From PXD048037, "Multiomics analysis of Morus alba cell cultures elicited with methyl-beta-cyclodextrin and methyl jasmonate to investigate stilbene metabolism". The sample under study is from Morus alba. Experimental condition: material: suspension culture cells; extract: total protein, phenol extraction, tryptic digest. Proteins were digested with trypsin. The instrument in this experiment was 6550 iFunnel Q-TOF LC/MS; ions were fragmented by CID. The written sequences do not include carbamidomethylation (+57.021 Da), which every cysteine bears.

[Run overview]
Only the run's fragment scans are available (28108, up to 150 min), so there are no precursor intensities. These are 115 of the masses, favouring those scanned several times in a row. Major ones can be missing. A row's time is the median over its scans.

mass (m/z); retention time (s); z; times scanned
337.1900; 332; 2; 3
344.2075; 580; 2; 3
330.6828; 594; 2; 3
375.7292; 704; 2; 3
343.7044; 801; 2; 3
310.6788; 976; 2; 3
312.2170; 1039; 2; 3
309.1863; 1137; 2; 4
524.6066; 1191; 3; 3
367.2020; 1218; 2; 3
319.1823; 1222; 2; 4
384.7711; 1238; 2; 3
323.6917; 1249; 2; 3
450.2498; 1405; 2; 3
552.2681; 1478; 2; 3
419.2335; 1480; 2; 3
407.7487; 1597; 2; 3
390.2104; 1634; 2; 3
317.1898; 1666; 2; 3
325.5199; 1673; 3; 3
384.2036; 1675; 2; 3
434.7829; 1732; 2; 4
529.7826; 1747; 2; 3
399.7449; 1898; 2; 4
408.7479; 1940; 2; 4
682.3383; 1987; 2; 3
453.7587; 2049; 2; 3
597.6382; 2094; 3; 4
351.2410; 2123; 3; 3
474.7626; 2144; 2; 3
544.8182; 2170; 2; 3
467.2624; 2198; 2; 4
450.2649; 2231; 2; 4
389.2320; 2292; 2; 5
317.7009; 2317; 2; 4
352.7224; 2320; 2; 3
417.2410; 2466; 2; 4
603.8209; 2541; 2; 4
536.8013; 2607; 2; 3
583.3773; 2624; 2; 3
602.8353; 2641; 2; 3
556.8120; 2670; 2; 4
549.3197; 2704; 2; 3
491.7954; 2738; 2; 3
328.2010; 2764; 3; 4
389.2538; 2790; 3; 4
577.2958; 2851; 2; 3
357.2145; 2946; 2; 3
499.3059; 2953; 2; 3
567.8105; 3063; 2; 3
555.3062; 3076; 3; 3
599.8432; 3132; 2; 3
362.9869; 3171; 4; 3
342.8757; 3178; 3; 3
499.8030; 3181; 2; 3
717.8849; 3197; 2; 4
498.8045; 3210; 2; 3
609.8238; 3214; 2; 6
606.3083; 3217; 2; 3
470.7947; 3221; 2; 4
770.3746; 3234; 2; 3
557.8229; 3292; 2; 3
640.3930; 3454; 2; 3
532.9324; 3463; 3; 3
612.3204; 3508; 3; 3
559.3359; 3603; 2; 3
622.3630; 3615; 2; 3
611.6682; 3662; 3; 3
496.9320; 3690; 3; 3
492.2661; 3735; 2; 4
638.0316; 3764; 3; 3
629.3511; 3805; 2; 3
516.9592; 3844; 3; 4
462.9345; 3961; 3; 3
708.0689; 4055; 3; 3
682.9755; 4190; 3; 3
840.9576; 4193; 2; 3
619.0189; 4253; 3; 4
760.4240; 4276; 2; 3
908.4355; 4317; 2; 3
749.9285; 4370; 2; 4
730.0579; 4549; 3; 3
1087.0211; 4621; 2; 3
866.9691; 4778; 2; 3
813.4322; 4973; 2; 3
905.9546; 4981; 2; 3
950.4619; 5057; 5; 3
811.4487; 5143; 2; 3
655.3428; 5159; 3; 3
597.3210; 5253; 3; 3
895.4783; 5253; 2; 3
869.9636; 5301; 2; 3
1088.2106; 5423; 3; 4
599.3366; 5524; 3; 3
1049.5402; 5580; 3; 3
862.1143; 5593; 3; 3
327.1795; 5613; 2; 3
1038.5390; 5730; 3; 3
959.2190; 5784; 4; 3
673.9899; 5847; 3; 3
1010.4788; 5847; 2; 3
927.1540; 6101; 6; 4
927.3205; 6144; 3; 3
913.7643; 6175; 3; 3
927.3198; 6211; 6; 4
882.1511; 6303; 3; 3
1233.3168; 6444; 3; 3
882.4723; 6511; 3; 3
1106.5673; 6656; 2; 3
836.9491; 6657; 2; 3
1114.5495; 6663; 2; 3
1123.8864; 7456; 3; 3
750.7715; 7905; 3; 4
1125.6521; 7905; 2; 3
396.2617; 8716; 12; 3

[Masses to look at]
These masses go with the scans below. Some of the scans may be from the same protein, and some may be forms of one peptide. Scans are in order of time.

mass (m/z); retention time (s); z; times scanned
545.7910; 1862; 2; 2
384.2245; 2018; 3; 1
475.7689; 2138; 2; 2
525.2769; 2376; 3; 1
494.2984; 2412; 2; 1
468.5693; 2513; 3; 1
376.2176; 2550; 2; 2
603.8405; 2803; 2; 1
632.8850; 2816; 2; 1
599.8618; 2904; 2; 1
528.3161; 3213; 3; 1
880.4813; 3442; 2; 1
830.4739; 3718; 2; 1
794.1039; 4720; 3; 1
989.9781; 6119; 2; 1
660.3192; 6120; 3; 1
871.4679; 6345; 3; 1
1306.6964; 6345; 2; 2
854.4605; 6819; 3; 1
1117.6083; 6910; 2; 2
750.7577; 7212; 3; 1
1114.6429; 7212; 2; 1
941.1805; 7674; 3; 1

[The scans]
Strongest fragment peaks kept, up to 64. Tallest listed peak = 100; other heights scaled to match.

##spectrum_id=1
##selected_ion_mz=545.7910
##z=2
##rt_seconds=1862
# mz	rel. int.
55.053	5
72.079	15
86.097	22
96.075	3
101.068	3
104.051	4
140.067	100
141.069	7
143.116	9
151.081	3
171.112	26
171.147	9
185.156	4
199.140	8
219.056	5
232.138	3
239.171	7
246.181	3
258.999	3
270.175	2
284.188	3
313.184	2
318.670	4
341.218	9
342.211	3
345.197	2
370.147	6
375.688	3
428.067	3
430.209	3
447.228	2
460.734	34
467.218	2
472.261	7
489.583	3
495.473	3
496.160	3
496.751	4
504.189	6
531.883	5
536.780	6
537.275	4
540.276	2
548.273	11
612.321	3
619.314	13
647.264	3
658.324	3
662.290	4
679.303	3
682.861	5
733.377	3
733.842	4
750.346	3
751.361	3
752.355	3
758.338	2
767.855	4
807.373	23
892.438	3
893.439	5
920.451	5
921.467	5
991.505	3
Marked peaks: 460.73 is y(10)(2+), 171.11 is b(2), 807.37 is y(9), 86.10 is imm(L/I), 72.08 is imm(V), 619.31 is y(7), 548.27 is y(6), 143.12 is a(2), 341.22 is b(4), 472.26 is b(5), 536.78 is precursor-18(2+), 920.45 is y(10), 104.05 is imm(M), 537.28 is precursor-17(2+), 375.69 is y(8)(2+), 750.35 is y(8), 232.14 is y(2), 991.51 is y(11), 612.32 is b(7)-18
Match: VALGMASTGAGR (prob. 99%)

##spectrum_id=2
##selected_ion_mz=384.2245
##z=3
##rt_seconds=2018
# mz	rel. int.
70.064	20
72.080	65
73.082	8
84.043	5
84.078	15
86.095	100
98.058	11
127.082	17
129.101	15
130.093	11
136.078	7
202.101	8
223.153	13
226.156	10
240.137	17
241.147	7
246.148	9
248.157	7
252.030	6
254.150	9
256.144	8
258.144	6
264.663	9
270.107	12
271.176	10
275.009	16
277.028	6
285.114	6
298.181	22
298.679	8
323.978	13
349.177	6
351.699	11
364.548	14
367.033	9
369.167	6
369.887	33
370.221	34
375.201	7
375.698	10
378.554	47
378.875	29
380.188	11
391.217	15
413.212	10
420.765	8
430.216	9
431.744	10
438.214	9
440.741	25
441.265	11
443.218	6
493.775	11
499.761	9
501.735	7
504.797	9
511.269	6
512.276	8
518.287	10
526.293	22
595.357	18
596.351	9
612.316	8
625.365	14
Marked peaks: 86.10 is imm(L/I), 72.08 is imm(V), 378.55 is precursor-17(3+), 440.74 is y(8)(2+), 298.18 is y(5)(2+), 526.29 is y(9)(2+), 70.06 is imm(P), 595.36 is y(5), 129.10 is y(1)-18, 493.78 is b(9)-18(2+), 271.18 is b(2), 431.74 is y(8)-18(2+), 254.15 is b(2)-17, 73.08 is imm(V)+i, 248.16 is y(2), 443.22 is b(4), 369.17 is b(3)-17
Match: VK[+43.0058]DGIPHLTK (prob. 85%); none of these (prob. 15%)

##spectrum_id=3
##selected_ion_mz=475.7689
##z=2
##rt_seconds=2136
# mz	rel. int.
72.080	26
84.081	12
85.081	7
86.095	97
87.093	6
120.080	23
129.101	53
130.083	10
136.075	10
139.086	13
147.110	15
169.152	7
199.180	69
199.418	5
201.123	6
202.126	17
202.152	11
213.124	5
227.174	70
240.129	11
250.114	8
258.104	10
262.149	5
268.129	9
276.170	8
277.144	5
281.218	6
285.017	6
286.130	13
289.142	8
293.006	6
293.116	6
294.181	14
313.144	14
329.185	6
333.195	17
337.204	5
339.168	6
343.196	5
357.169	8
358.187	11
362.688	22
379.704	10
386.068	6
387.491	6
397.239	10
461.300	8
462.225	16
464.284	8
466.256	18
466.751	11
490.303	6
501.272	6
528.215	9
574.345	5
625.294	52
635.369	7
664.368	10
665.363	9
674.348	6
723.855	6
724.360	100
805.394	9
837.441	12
Marked peaks: 724.36 is y(6), 86.10 is imm(L/I), 227.17 is b(2), 199.18 is a(2), 625.29 is y(5), 72.08 is imm(V), 362.69 is y(6)(2+), 462.23 is y(4), 313.14 is y(5)(2+), 837.44 is y(7), 136.08 is imm(Y), 262.15 is y(2)
Match: ILVYEASR (prob. 98%)

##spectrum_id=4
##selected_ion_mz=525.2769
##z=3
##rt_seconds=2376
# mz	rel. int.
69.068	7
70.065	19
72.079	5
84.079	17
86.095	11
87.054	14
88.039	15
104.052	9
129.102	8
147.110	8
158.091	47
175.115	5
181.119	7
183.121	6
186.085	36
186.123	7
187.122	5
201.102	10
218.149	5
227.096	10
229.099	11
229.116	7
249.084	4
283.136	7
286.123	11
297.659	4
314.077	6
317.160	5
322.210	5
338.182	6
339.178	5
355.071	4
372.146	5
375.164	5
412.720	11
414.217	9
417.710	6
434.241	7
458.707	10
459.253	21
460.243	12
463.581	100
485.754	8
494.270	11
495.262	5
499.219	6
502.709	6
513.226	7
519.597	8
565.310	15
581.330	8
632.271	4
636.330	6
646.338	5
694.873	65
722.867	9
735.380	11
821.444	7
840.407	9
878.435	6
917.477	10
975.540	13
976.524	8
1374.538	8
Marked peaks: 463.58 is y(13)(3+), 694.87 is y(13)(2+), 158.09 is a(2), 186.09 is b(2), 70.07 is imm(P), 565.31 is y(5), 87.05 is a(1), 975.54 is y(9), 286.12 is PMG internal, 86.10 is imm(L/I), 494.27 is y(4), 414.22 is PMGK internal, 104.05 is imm(M), 519.60 is precursor-17(3+), 283.14 is b(3), 338.18 is y(2), 72.08 is imm(V), 646.34 is y(12)(2+)
Match: NAPMGKPEIAAGVYR (prob. 90%)

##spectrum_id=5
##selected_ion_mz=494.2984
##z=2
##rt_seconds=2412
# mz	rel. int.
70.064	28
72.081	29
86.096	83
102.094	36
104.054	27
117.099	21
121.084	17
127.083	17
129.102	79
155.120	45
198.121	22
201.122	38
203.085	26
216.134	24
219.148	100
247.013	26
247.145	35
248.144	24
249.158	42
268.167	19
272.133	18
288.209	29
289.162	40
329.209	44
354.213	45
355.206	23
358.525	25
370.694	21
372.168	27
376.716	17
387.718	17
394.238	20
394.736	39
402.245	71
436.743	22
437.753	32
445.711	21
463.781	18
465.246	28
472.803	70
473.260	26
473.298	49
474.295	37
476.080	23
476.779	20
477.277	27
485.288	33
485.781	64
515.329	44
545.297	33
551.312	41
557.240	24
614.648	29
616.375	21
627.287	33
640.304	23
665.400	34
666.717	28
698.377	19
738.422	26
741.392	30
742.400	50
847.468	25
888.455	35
Marked peaks: 86.10 is imm(L/I), 402.25 is y(4), 485.78 is precursor-17(2+), 354.21 is b(3)-18, 515.33 is y(5), 289.16 is y(3), 201.12 is b(2), 485.29 is precursor-18(2+), 437.75 is y(8)(2+), 616.38 is y(6), 394.24 is y(7)(2+), 272.13 is y(3)-17
Match: LSK[+43.0058]TLLGGR (prob. 90%)

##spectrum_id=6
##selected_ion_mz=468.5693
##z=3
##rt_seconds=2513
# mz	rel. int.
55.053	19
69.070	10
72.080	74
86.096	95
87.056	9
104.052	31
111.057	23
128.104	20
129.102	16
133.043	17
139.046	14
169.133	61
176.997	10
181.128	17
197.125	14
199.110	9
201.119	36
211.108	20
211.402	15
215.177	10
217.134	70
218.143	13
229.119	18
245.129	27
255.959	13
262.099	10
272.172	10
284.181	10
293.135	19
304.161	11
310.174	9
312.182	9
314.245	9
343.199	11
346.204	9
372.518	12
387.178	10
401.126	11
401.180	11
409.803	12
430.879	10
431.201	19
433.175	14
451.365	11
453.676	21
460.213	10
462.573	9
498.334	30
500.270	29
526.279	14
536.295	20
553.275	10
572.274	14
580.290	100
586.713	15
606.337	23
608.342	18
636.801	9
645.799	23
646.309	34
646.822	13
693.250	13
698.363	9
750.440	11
Marked peaks: 580.29 is y(10)(2+), 86.10 is imm(L/I), 217.13 is a(2), 104.05 is imm(M), 498.33 is y(4), 500.27 is y(9)(2+), 245.13 is b(2), 645.80 is y(11)(2+), 453.68 is b(8)(2+), 133.04 is imm(C(cam)), 272.17 is y(2), 462.57 is precursor-18(3+), 636.80 is y(11)-18(2+)
Match: LMCSYGGHIIPR (prob. 35%); none of these (prob. 65%)

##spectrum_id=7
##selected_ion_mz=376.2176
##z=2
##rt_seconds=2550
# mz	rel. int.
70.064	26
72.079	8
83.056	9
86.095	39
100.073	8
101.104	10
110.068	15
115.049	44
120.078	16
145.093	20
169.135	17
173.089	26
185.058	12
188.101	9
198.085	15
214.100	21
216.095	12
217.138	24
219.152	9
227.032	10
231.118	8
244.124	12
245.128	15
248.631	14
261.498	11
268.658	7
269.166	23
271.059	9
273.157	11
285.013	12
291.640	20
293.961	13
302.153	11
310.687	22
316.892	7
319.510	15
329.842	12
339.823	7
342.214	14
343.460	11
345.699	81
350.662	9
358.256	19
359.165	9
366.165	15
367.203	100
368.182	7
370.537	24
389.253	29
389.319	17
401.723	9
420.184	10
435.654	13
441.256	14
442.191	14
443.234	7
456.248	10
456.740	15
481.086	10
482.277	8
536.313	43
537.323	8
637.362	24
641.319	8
Marked peaks: no ion series assigned
Match: no reliable match

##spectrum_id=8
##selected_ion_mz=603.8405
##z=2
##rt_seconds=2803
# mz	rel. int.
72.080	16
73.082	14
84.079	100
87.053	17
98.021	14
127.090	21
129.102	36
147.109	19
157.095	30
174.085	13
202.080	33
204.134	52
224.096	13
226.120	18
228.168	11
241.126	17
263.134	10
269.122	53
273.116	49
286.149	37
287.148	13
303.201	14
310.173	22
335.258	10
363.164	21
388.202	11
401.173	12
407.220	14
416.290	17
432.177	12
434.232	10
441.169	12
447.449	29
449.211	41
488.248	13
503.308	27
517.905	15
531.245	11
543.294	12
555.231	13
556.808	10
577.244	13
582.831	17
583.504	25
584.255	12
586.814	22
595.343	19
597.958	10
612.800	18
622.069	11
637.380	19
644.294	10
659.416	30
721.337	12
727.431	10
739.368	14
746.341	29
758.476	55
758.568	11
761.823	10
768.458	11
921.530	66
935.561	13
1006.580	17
Marked peaks: 84.08 is imm(K-17), 921.53 is y(9), 758.48 is y(8), 269.12 is b(2)-17, 204.13 is y(2), 449.21 is b(3), 286.15 is b(2), 129.10 is y(1)-18, 659.42 is y(7), 595.34 is precursor-17(2+), 416.29 is y(4), 72.08 is imm(V), 303.20 is y(3)
Match: NK[+43.0058]YVGVSLVGK (prob. 85%); none of these (prob. 15%)

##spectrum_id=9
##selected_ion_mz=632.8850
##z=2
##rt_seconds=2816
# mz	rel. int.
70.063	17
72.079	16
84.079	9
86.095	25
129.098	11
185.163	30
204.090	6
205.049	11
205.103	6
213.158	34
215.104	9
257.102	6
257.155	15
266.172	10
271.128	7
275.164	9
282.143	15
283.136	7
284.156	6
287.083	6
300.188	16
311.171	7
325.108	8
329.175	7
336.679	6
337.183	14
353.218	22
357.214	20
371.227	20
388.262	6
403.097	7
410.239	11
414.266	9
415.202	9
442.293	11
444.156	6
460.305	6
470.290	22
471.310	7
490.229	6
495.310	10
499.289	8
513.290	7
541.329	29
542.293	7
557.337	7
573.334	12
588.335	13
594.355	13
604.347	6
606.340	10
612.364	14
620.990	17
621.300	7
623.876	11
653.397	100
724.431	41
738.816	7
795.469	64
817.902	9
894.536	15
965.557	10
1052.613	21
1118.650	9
Marked peaks: 653.40 is y(6), 795.47 is y(8), 724.43 is y(7), 213.16 is b(2), 185.16 is a(2), 541.33 is b(6), 86.10 is imm(L/I), 470.29 is b(5), 353.22 is b(4)-18, 1052.61 is y(11), 371.23 is b(4), 70.06 is imm(P), 300.19 is b(3), 72.08 is imm(V), 894.54 is y(9), 337.18 is AAPP internal, 612.36 is b(7), 594.36 is b(7)-18, 410.24 is PALQ internal, 623.88 is precursor-18(2+), 965.56 is y(10), 275.16 is y(2), 1118.65 is b(12), 388.26 is y(3)
Match: VISAVAAPPALQK (prob. 99%)

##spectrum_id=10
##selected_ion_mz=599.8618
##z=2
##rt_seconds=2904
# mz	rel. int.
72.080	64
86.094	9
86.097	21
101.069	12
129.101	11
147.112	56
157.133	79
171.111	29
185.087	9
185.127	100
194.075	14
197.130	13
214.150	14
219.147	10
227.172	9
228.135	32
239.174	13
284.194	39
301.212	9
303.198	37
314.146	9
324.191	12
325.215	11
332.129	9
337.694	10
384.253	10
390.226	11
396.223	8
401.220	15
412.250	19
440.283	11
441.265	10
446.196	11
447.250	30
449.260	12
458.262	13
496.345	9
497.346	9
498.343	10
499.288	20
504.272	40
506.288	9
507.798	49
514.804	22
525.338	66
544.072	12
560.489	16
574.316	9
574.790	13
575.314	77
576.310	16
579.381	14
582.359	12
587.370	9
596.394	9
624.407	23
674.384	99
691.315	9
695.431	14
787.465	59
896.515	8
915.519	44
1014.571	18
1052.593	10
Marked peaks: 185.13 is b(2), 674.38 is y(8), 157.13 is a(2), 575.31 is y(7), 525.34 is b(5), 72.08 is imm(V), 787.47 is y(9), 147.11 is y(1), 507.80 is y(11)(2+), 915.52 is y(10), 504.27 is y(6), 284.19 is b(3), 303.20 is y(3), 228.14 is VQ internal, 447.25 is y(5), 171.11 is AV internal, 624.41 is b(6), 86.10 is imm(L/I), 499.29 is y(11)-17(2+), 412.25 is b(4), 1014.57 is y(11), 695.43 is b(7), 458.26 is y(10)(2+), 449.26 is y(10)-18(2+), 101.07 is imm(Q), 440.28 is VQLV internal, 129.10 is y(1)-18, 390.23 is y(4), 1052.59 is b(12), 337.69 is y(8)(2+), 896.52 is b(10)
Match: LAVQLVAGGSGVK (prob. 99%)

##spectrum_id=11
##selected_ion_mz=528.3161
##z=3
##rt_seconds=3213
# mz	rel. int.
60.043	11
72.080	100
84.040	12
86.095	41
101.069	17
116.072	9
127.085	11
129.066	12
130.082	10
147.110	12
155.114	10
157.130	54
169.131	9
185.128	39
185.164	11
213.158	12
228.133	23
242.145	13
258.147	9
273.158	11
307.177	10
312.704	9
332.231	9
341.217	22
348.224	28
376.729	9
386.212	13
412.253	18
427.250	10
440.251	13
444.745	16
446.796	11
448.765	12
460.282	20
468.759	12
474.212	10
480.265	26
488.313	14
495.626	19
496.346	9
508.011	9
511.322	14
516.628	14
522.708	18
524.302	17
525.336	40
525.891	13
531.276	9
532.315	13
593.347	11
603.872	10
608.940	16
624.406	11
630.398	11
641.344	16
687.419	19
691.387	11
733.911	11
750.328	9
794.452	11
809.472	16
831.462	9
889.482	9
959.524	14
Relative to scan 10, this peptide measures about 384.22 Da heavier. Shared peaks include scan 10's b(2), b(4), b(5) and b(6). Moved by the same mass: scan 10's y(3) to 687.42 (y(6) here), y(5) to 831.46 (y(8) here), y(7) to 959.52 (y(10) here).
Marked peaks: 72.08 is imm(V), 86.10 is imm(L/I), 525.34 is b(5), 185.13 is b(2), 480.27 is y(10)(2+), 228.13 is VAG internal, 341.22 is VQL internal, 687.42 is y(6), 412.25 is b(4), 101.07 is imm(Q), 444.75 is y(9)(2+), 809.47 is b(9), 959.52 is y(10), 624.41 is b(6), 630.40 is y(5), 691.39 is y(14)-17(2+), 831.46 is y(8)
Match: LAVQLVAGGSGVKNVK[+43.0058] (prob. 70%); LAVQLVAGGSGVK[+43.0058]NVK (prob. 20%); none of these (prob. 10%)
The site of the modification is ambiguous.

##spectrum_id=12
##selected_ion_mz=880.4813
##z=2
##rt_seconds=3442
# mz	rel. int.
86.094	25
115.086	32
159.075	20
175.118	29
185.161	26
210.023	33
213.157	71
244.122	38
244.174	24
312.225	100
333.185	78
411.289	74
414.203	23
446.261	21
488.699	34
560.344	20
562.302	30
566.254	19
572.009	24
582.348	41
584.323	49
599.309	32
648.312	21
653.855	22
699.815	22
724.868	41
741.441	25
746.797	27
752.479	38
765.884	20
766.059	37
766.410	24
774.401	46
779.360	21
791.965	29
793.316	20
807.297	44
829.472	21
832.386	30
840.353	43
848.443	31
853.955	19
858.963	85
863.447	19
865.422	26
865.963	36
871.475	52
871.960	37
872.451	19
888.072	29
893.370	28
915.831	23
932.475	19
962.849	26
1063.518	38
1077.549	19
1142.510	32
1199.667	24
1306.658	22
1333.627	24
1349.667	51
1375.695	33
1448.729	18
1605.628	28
Marked peaks: 312.23 is b(3), 333.19 is y(3), 411.29 is b(4), 213.16 is b(2), 871.48 is precursor-18(2+), 1349.67 is y(12), 774.40 is y(14)(2+), 724.87 is y(13)(2+), 1063.52 is y(10), 871.96 is precursor-17(2+), 848.44 is y(8), 175.12 is y(1), 185.16 is a(2), 86.09 is imm(L/I), 1199.67 is b(11), 765.88 is y(14)-17(2+), 932.48 is y(9)-17, 1448.73 is y(13)
Match: IVVVDK[+43.0058]NTSLSDLSAR (prob. 35%); none of these (prob. 65%)

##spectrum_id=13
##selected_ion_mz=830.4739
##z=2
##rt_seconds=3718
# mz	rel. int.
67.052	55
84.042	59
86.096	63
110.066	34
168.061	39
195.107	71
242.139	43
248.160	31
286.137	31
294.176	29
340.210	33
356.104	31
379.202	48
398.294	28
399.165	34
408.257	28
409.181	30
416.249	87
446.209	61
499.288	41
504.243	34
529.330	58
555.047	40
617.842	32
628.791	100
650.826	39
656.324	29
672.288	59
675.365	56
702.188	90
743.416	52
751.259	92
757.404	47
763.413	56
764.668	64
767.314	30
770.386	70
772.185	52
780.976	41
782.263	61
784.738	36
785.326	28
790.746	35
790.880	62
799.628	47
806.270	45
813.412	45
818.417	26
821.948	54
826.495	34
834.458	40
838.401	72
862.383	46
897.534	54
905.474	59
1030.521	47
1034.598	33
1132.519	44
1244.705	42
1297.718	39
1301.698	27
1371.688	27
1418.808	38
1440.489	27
Marked peaks: 416.25 is y(4), 86.10 is imm(L/I), 529.33 is y(5), 763.41 is b(8), 897.53 is y(9), 821.95 is precursor-17(2+), 1244.71 is b(13), 834.46 is b(9), 1418.81 is y(14), 826.50 is y(8), 1034.60 is y(10), 617.84 is y(12)(2+), 248.16 is y(2), 409.18 is AEHA internal, 408.26 is b(5)-18
Match: AGLALAEHAPSILPATK (prob. 99%)

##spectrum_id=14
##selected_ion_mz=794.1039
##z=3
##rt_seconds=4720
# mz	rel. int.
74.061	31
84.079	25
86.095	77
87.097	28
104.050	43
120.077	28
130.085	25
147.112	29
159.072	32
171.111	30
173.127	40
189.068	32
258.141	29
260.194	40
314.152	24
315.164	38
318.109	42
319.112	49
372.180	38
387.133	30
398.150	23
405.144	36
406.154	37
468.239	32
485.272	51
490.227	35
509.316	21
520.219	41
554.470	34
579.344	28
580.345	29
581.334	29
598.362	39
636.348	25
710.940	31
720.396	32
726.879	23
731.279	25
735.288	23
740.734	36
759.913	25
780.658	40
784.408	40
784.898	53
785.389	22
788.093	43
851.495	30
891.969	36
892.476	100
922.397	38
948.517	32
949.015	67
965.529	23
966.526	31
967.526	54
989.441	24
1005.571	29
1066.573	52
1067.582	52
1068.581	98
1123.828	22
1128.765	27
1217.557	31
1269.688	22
Marked peaks: 86.10 is imm(L/I), 949.02 is y(18)(2+)+i, 784.90 is y(15)-18(2+), 485.27 is b(5), 788.09 is precursor-18(3+), 598.36 is b(6), 315.16 is SNI internal, 891.97 is y(17)(2+), 468.24 is b(5)-17, 948.52 is y(18)(2+), 74.06 is y(1)(2+), 171.11 is b(2), 258.14 is b(3), 581.33 is b(6)-17, 147.11 is y(1), 580.35 is b(6)-18, 636.35 is y(12)(2+), 130.09 is y(1)-17, 785.39 is y(15)-17(2+)
Match: LGSNILPVTVDAHGNIAYDAIVK (prob. 90%)

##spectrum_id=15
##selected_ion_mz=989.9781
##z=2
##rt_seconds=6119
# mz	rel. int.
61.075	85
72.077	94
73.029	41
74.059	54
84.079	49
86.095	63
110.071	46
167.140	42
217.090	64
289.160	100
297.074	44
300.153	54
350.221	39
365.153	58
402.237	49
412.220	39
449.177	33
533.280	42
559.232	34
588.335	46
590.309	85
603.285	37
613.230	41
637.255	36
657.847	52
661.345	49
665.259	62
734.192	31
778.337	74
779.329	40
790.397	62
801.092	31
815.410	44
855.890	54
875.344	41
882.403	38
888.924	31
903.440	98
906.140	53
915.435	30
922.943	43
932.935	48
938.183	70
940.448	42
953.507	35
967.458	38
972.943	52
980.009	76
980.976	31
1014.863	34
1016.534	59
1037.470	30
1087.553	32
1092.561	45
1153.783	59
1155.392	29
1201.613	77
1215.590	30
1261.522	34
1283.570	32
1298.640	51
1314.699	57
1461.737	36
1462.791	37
Marked peaks: 289.16 is y(2), 903.44 is y(9), 590.31 is y(5), 1201.61 is y(12), 778.34 is b(6), 86.10 is imm(L/I), 665.26 is b(5), 1016.53 is y(10), 1314.70 is y(13), 657.85 is y(13)(2+), 661.35 is y(6), 533.28 is y(4), 875.34 is b(7)-17, 637.26 is a(5), 1461.74 is y(14), 449.18 is DWF internal, 1087.55 is y(11), 980.98 is precursor-18(2+)
Match: SEDWFLNALNGAAGMLNR (prob. 99%)

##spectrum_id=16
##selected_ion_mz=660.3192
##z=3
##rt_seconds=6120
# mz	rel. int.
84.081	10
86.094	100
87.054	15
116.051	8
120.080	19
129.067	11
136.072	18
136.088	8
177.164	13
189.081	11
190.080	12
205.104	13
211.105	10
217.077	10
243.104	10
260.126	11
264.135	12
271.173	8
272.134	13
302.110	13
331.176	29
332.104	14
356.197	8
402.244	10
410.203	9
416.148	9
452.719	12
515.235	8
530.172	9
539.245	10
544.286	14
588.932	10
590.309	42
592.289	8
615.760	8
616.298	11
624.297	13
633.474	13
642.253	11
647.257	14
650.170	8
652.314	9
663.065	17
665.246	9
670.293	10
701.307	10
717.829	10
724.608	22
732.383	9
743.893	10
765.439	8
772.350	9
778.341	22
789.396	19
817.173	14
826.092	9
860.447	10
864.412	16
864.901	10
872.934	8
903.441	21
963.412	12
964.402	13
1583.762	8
The same neutral mass as scan 15, in a different charge state and at about the same time. The peaks in common include that scan's b(5), b(6), y(5) and y(9).
Marked peaks: 86.09 is imm(L/I), 590.31 is y(5), 331.18 is y(6)(2+), 778.34 is b(6), 903.44 is y(9), 120.08 is imm(F), 789.40 is y(8), 87.05 is imm(N), 544.29 is y(11)(2+), 332.10 is b(3), 647.26 is b(5)-18, 302.11 is DW internal, 272.13 is y(2)-17, 963.41 is b(8), 402.24 is y(3), 732.38 is y(7), 665.25 is b(5), 872.93 is y(16)-18(2+)
Match: SEDWFLNALNGAAGMLNR (prob. 99%)

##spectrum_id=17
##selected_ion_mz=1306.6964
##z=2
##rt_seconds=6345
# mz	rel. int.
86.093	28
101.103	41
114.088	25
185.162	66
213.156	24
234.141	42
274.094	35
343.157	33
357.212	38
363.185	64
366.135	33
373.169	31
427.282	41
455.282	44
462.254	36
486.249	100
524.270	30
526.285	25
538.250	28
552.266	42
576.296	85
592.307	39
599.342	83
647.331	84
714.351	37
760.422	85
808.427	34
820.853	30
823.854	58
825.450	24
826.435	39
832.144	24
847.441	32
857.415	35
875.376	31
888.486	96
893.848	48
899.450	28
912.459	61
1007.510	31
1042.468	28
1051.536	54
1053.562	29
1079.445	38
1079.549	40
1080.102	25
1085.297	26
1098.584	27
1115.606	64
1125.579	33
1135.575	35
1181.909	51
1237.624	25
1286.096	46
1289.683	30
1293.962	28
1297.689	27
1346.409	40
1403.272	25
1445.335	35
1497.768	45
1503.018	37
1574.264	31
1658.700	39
Marked peaks: 888.49 is y(8), 576.30 is y(5), 760.42 is y(7), 647.33 is y(6), 599.34 is b(6), 185.16 is a(2), 1115.61 is y(10), 363.19 is y(3), 912.46 is b(9), 1497.77 is b(14), 455.28 is b(4), 234.14 is y(2), 1079.55 is y(20)(2+), 462.25 is y(4), 1135.58 is y(21)-17(2+), 343.16 is NVE internal, 1007.51 is y(18)(2+), 524.27 is PESPL internal, 86.09 is imm(L/I), 1297.69 is precursor-18(2+), 1098.58 is y(10)-17, 1237.62 is b(12), 213.16 is b(2), 825.45 is b(8)
Match: VILEGSPESPLDFIQVQIANVESK (prob. 99%)

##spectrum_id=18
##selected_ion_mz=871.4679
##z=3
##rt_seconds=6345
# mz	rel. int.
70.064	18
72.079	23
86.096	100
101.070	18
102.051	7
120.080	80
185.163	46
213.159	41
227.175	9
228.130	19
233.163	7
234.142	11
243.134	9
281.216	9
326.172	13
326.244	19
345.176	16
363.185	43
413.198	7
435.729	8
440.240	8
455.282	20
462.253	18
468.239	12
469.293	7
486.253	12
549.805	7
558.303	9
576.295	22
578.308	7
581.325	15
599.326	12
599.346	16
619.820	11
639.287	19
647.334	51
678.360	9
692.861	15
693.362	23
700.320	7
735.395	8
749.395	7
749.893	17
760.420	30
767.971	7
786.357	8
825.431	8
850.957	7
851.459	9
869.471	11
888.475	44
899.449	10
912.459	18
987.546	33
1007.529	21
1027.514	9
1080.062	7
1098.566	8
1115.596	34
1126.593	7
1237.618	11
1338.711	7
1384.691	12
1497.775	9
The same neutral mass as scan 17, in a different charge state and at about the same time. Recurring here: that scan's y(3), y(4), y(5), y(6), y(7), y(8), y(10) and y(18)(2+).
Marked peaks: 86.10 is imm(L/I), 120.08 is imm(F), 647.33 is y(6), 185.16 is a(2), 888.48 is y(8), 363.19 is y(3), 213.16 is b(2), 1115.60 is y(10), 987.55 is y(9), 760.42 is y(7), 72.08 is imm(V), 576.30 is y(5), 1007.53 is y(18)(2+), 455.28 is b(4), 326.24 is b(3), 462.25 is y(4), 70.06 is imm(P), 912.46 is b(9), 101.07 is imm(Q), 599.35 is b(6), 345.18 is y(3)-18, 581.33 is b(6)-18, 1384.69 is b(13), 1237.62 is b(12), 234.14 is y(2), 1497.78 is b(14), 243.13 is LE internal, 851.46 is y(15)(2+)+i, 227.18 is IL internal, 558.30 is y(10)(2+), 825.43 is b(8), 435.73 is y(8)-18(2+), 1098.57 is y(10)-17, 413.20 is SPLD internal, 850.96 is y(15)(2+)
Match: VILEGSPESPLDFIQVQIANVESK (prob. 99%)

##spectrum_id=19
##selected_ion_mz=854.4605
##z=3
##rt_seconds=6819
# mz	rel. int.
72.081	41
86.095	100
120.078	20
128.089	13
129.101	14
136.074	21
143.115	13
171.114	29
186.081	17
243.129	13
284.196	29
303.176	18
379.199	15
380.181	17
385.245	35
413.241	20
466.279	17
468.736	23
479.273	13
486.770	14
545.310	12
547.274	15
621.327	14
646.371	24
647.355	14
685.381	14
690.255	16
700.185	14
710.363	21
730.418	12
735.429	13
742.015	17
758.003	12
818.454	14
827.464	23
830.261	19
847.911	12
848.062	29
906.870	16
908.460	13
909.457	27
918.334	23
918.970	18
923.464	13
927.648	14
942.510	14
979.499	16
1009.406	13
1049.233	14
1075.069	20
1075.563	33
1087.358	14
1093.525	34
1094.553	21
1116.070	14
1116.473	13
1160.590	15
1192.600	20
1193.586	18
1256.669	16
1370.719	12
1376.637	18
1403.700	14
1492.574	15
Marked peaks: 86.10 is imm(L/I), 72.08 is imm(V), 385.25 is a(4), 1093.53 is y(9), 1075.56 is y(19)(2+)+i, 171.11 is b(2), 284.20 is b(3), 646.37 is y(5), 710.36 is y(12)(2+), 1192.60 is y(10), 120.08 is imm(F), 413.24 is b(4), 1075.07 is y(19)(2+), 303.18 is y(2), 1256.67 is b(12), 979.50 is y(8), 547.27 is y(9)(2+), 143.12 is a(2), 908.46 is y(7), 545.31 is y(4)
Match: GLIEPISSVFVNLVNADFTAK[+43.0058]QR (prob. 85%); none of these (prob. 15%)

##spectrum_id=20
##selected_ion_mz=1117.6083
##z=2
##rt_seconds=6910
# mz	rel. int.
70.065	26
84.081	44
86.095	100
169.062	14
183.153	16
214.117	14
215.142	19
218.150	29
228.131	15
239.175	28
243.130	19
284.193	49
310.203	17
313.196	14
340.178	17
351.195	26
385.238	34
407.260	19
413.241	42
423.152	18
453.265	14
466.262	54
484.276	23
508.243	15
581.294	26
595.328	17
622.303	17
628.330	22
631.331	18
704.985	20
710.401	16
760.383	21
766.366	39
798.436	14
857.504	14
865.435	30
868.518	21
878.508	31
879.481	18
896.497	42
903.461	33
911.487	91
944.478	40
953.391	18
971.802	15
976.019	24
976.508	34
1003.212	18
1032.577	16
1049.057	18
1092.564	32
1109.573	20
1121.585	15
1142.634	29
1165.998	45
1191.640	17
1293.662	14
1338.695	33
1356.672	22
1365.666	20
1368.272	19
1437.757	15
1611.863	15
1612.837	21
Compared with scan 19, the neutral mass is about 327.16 Da lighter. The peaks in common include scan 19's b(3) and b(4). Moved by the same mass, divided by the ion's charge: scan 19's y(4) to 218.15 (y(2) here), y(7) to 581.29 (y(5) here), y(9) to 766.37 (y(7) here), y(10) to 865.44 (y(8) here), y(19)(2+) to 911.49 (y(17)(2+) here).
Marked peaks: 86.10 is imm(L/I), 911.49 is y(17)(2+), 466.26 is y(4), 284.19 is b(3), 84.08 is imm(K-17), 896.50 is b(9), 413.24 is b(4), 766.37 is y(7), 1338.70 is y(12), 1092.56 is y(10), 878.51 is b(9)-18, 865.44 is y(8), 1142.63 is b(11), 218.15 is y(2), 581.29 is y(5), 70.07 is imm(P), 976.02 is y(18)(2+), 484.28 is PISSV internal, 243.13 is IE internal, 1191.64 is y(11), 710.40 is b(7), 1611.86 is y(15), 1437.76 is y(13), 228.13 is NL internal, 453.27 is LIEP internal, 214.12 is VN internal
Match: GLIEPISSVFVNLVNADFTAK (prob. 99%)

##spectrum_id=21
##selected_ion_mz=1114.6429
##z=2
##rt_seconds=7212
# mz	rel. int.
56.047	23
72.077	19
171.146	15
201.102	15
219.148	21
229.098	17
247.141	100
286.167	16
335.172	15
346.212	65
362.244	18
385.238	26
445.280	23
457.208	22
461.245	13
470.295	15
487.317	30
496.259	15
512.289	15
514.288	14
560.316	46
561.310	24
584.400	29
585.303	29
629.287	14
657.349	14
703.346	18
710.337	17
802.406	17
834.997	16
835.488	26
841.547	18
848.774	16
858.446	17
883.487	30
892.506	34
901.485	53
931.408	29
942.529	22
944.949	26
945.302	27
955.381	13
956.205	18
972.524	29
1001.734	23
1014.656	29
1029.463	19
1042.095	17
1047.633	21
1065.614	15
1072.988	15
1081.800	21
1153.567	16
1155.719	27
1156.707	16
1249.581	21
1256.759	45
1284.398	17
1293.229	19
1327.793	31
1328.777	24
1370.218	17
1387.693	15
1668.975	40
Marked peaks: 247.14 is b(2), 346.21 is b(3), 901.49 is b(8), 560.32 is b(5), 1256.76 is y(13), 1668.98 is y(17), 892.51 is y(18)(2+), 1327.79 is y(14), 487.32 is y(4), 883.49 is b(8)-18, 972.52 is b(9), 1155.72 is y(12), 445.28 is b(4), 457.21 is DPML internal, 219.15 is a(2), 841.55 is y(8), 835.00 is y(17)(2+), 470.30 is y(4)-17, 657.35 is b(6)
Match: VFVVDPMLATGGTVVAALNLIK (prob. 90%)

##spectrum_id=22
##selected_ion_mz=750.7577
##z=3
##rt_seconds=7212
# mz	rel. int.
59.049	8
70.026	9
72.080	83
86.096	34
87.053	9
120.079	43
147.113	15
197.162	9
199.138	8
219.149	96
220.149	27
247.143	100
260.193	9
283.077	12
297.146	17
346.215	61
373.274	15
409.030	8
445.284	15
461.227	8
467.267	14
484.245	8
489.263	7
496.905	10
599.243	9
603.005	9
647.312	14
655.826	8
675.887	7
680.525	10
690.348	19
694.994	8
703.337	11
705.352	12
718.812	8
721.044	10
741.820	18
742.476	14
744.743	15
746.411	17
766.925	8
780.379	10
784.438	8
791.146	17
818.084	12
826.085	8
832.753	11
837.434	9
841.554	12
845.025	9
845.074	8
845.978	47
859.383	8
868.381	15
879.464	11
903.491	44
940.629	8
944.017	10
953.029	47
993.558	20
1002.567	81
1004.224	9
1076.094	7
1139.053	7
Marked peaks: 247.14 is b(2), 219.15 is a(2), 72.08 is imm(V), 1002.57 is y(20)(2+), 346.22 is b(3), 953.03 is y(19)(2+), 903.49 is y(18)(2+), 120.08 is imm(F), 86.10 is imm(L/I), 993.56 is y(20)-18(2+), 445.28 is b(4), 373.27 is y(3), 744.74 is precursor-18(3+), 147.11 is y(1), 742.48 is y(7), 841.55 is y(8), 944.02 is y(19)-18(2+), 260.19 is y(2), 940.63 is y(9), 1076.09 is y(21)(2+)
Match: VFVVDPMLATGGTVVAALNLIK plus a sodium ion in place of a proton (+21.982 Da), site not determined (prob. 40%); none of these (prob. 60%)

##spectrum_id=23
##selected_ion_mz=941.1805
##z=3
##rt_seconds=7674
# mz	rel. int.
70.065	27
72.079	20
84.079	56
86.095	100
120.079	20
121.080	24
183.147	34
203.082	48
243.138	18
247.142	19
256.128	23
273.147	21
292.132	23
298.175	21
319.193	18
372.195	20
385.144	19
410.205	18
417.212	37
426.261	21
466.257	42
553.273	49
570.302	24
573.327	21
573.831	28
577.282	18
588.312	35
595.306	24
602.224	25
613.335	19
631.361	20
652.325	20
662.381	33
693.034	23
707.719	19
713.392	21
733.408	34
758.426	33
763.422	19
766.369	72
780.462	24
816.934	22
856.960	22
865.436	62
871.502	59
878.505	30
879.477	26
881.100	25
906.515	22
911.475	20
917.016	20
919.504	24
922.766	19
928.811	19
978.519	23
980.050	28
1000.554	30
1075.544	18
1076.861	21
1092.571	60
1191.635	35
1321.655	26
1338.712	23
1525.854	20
Against scan 20, the neutral mass is about 587.32 Da heavier. The peaks in common include scan 20's y(4), y(7), y(8), y(10), y(11), y(12) and y(17)(2+). Moved by the same mass: that scan's b(3) to 871.50 (b(8) here), b(4) to 1000.55 (b(9) here).
Marked peaks: 86.10 is imm(L/I), 766.37 is y(7), 865.44 is y(8), 1092.57 is y(10), 871.50 is b(8), 203.08 is b(2), 466.26 is y(4), 417.21 is b(4), 1191.64 is y(11), 588.31 is b(5), 733.41 is b(14)-18(2+), 758.43 is b(7), 1000.55 is b(9), 70.07 is imm(P), 1321.66 is y(12)-17, 570.30 is b(5)-18, 978.52 is y(9), 1338.71 is y(12), 856.96 is b(16)-17(2+), 298.18 is PIS internal, 72.08 is imm(V), 911.48 is y(17)(2+), 652.33 is y(6), 120.08 is imm(F), 247.14 is VF internal, 319.19 is y(3), 1075.54 is y(10)-17
Match: AMITK[+43.0058]GLIEPISSVFVNLVNADFTAK (prob. 90%)

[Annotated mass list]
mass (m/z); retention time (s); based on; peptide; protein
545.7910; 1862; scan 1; VALGMASTGAGR; SNW domain-containing protein 1 (W9QZ49)
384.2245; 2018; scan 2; VK[+43.0058]DGIPHLTK; D-3-phosphoglycerate dehydrogenase (W9RY65)
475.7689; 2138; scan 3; ILVYEASR; uracil phosphoribosyltransferase (W9QG49)
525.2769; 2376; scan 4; NAPMGKPEIAAGVYR; PB1 domain-containing protein (W9RRN1)
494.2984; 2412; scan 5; LSK[+43.0058]TLLGGR; PB1 domain-containing protein (W9RRN1)
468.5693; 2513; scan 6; LMCSYGGHIIPR (only a guess); PB1 domain-containing protein (W9RRN1), if the peptide is right
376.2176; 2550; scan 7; unknown; -
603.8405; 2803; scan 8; NK[+43.0058]YVGVSLVGK; D-3-phosphoglycerate dehydrogenase (W9RY65)
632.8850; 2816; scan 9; VISAVAAPPALQK; uracil phosphoribosyltransferase (W9QG49)
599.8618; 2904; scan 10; LAVQLVAGGSGVK; D-3-phosphoglycerate dehydrogenase (W9RY65)
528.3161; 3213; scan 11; LAVQLVAGGSGVKNVK[+43.0058] (site uncertain); D-3-phosphoglycerate dehydrogenase (W9RY65)
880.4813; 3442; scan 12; IVVVDK[+43.0058]NTSLSDLSAR (only a guess); PB1 domain-containing protein (W9RRN1), if the peptide is right
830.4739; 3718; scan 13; AGLALAEHAPSILPATK; uracil phosphoribosyltransferase (W9QG49)
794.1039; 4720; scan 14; LGSNILPVTVDAHGNIAYDAIVK; SNW domain-containing protein 1 (W9QZ49)
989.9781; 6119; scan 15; SEDWFLNALNGAAGMLNR; PB1 domain-containing protein (W9RRN1)
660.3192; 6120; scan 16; SEDWFLNALNGAAGMLNR; PB1 domain-containing protein (W9RRN1)
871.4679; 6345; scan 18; VILEGSPESPLDFIQVQIANVESK; D-3-phosphoglycerate dehydrogenase (W9RY65)
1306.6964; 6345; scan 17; VILEGSPESPLDFIQVQIANVESK; D-3-phosphoglycerate dehydrogenase (W9RY65)
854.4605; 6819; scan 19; GLIEPISSVFVNLVNADFTAK[+43.0058]QR; D-3-phosphoglycerate dehydrogenase (W9RY65)
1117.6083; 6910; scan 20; GLIEPISSVFVNLVNADFTAK; D-3-phosphoglycerate dehydrogenase (W9RY65)
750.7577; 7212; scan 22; VFVVDPMLATGGTVVAALNLIK with a sodium ion in place of a proton (+21.982 Da); the site is not settled (only a guess); uracil phosphoribosyltransferase (W9QG49), if the peptide is right
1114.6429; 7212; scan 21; VFVVDPMLATGGTVVAALNLIK; uracil phosphoribosyltransferase (W9QG49)
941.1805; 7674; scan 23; AMITK[+43.0058]GLIEPISSVFVNLVNADFTAK; D-3-phosphoglycerate dehydrogenase (W9RY65)

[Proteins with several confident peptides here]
- Scans 1 and 14: 2 peptides of SNW domain-containing protein 1 (L484_010898, W9QZ49, Morus notabilis). These scans cover residues 90-112 and 438-449 of its 605 residues.
- Scans 2, 8, 10, 11, 17, 18, 19, 20 and 23: 8 peptides of D-3-phosphoglycerate dehydrogenase (L484_027470, W9RY65, Morus notabilis). These scans cover residues 8-18, 215-230, 249-276, 285-308 and 325-334 of its 420 residues.
- Scans 3, 9, 13 and 21: 4 peptides of uracil phosphoribosyltransferase (L484_016969, W9QG49, Morus notabilis). These scans cover residues 118-125, 161-177, 209-230 and 241-253 of its 292 residues. Scan 22 may belong here too.
- Scans 4, 5, 15 and 16: 3 peptides of PB1 domain-containing protein (L484_017330, W9RRN1, Morus notabilis). These scans cover residues 108-116, 186-203 and 612-626 of its 742 residues. Scans 6 and 12 may belong here too.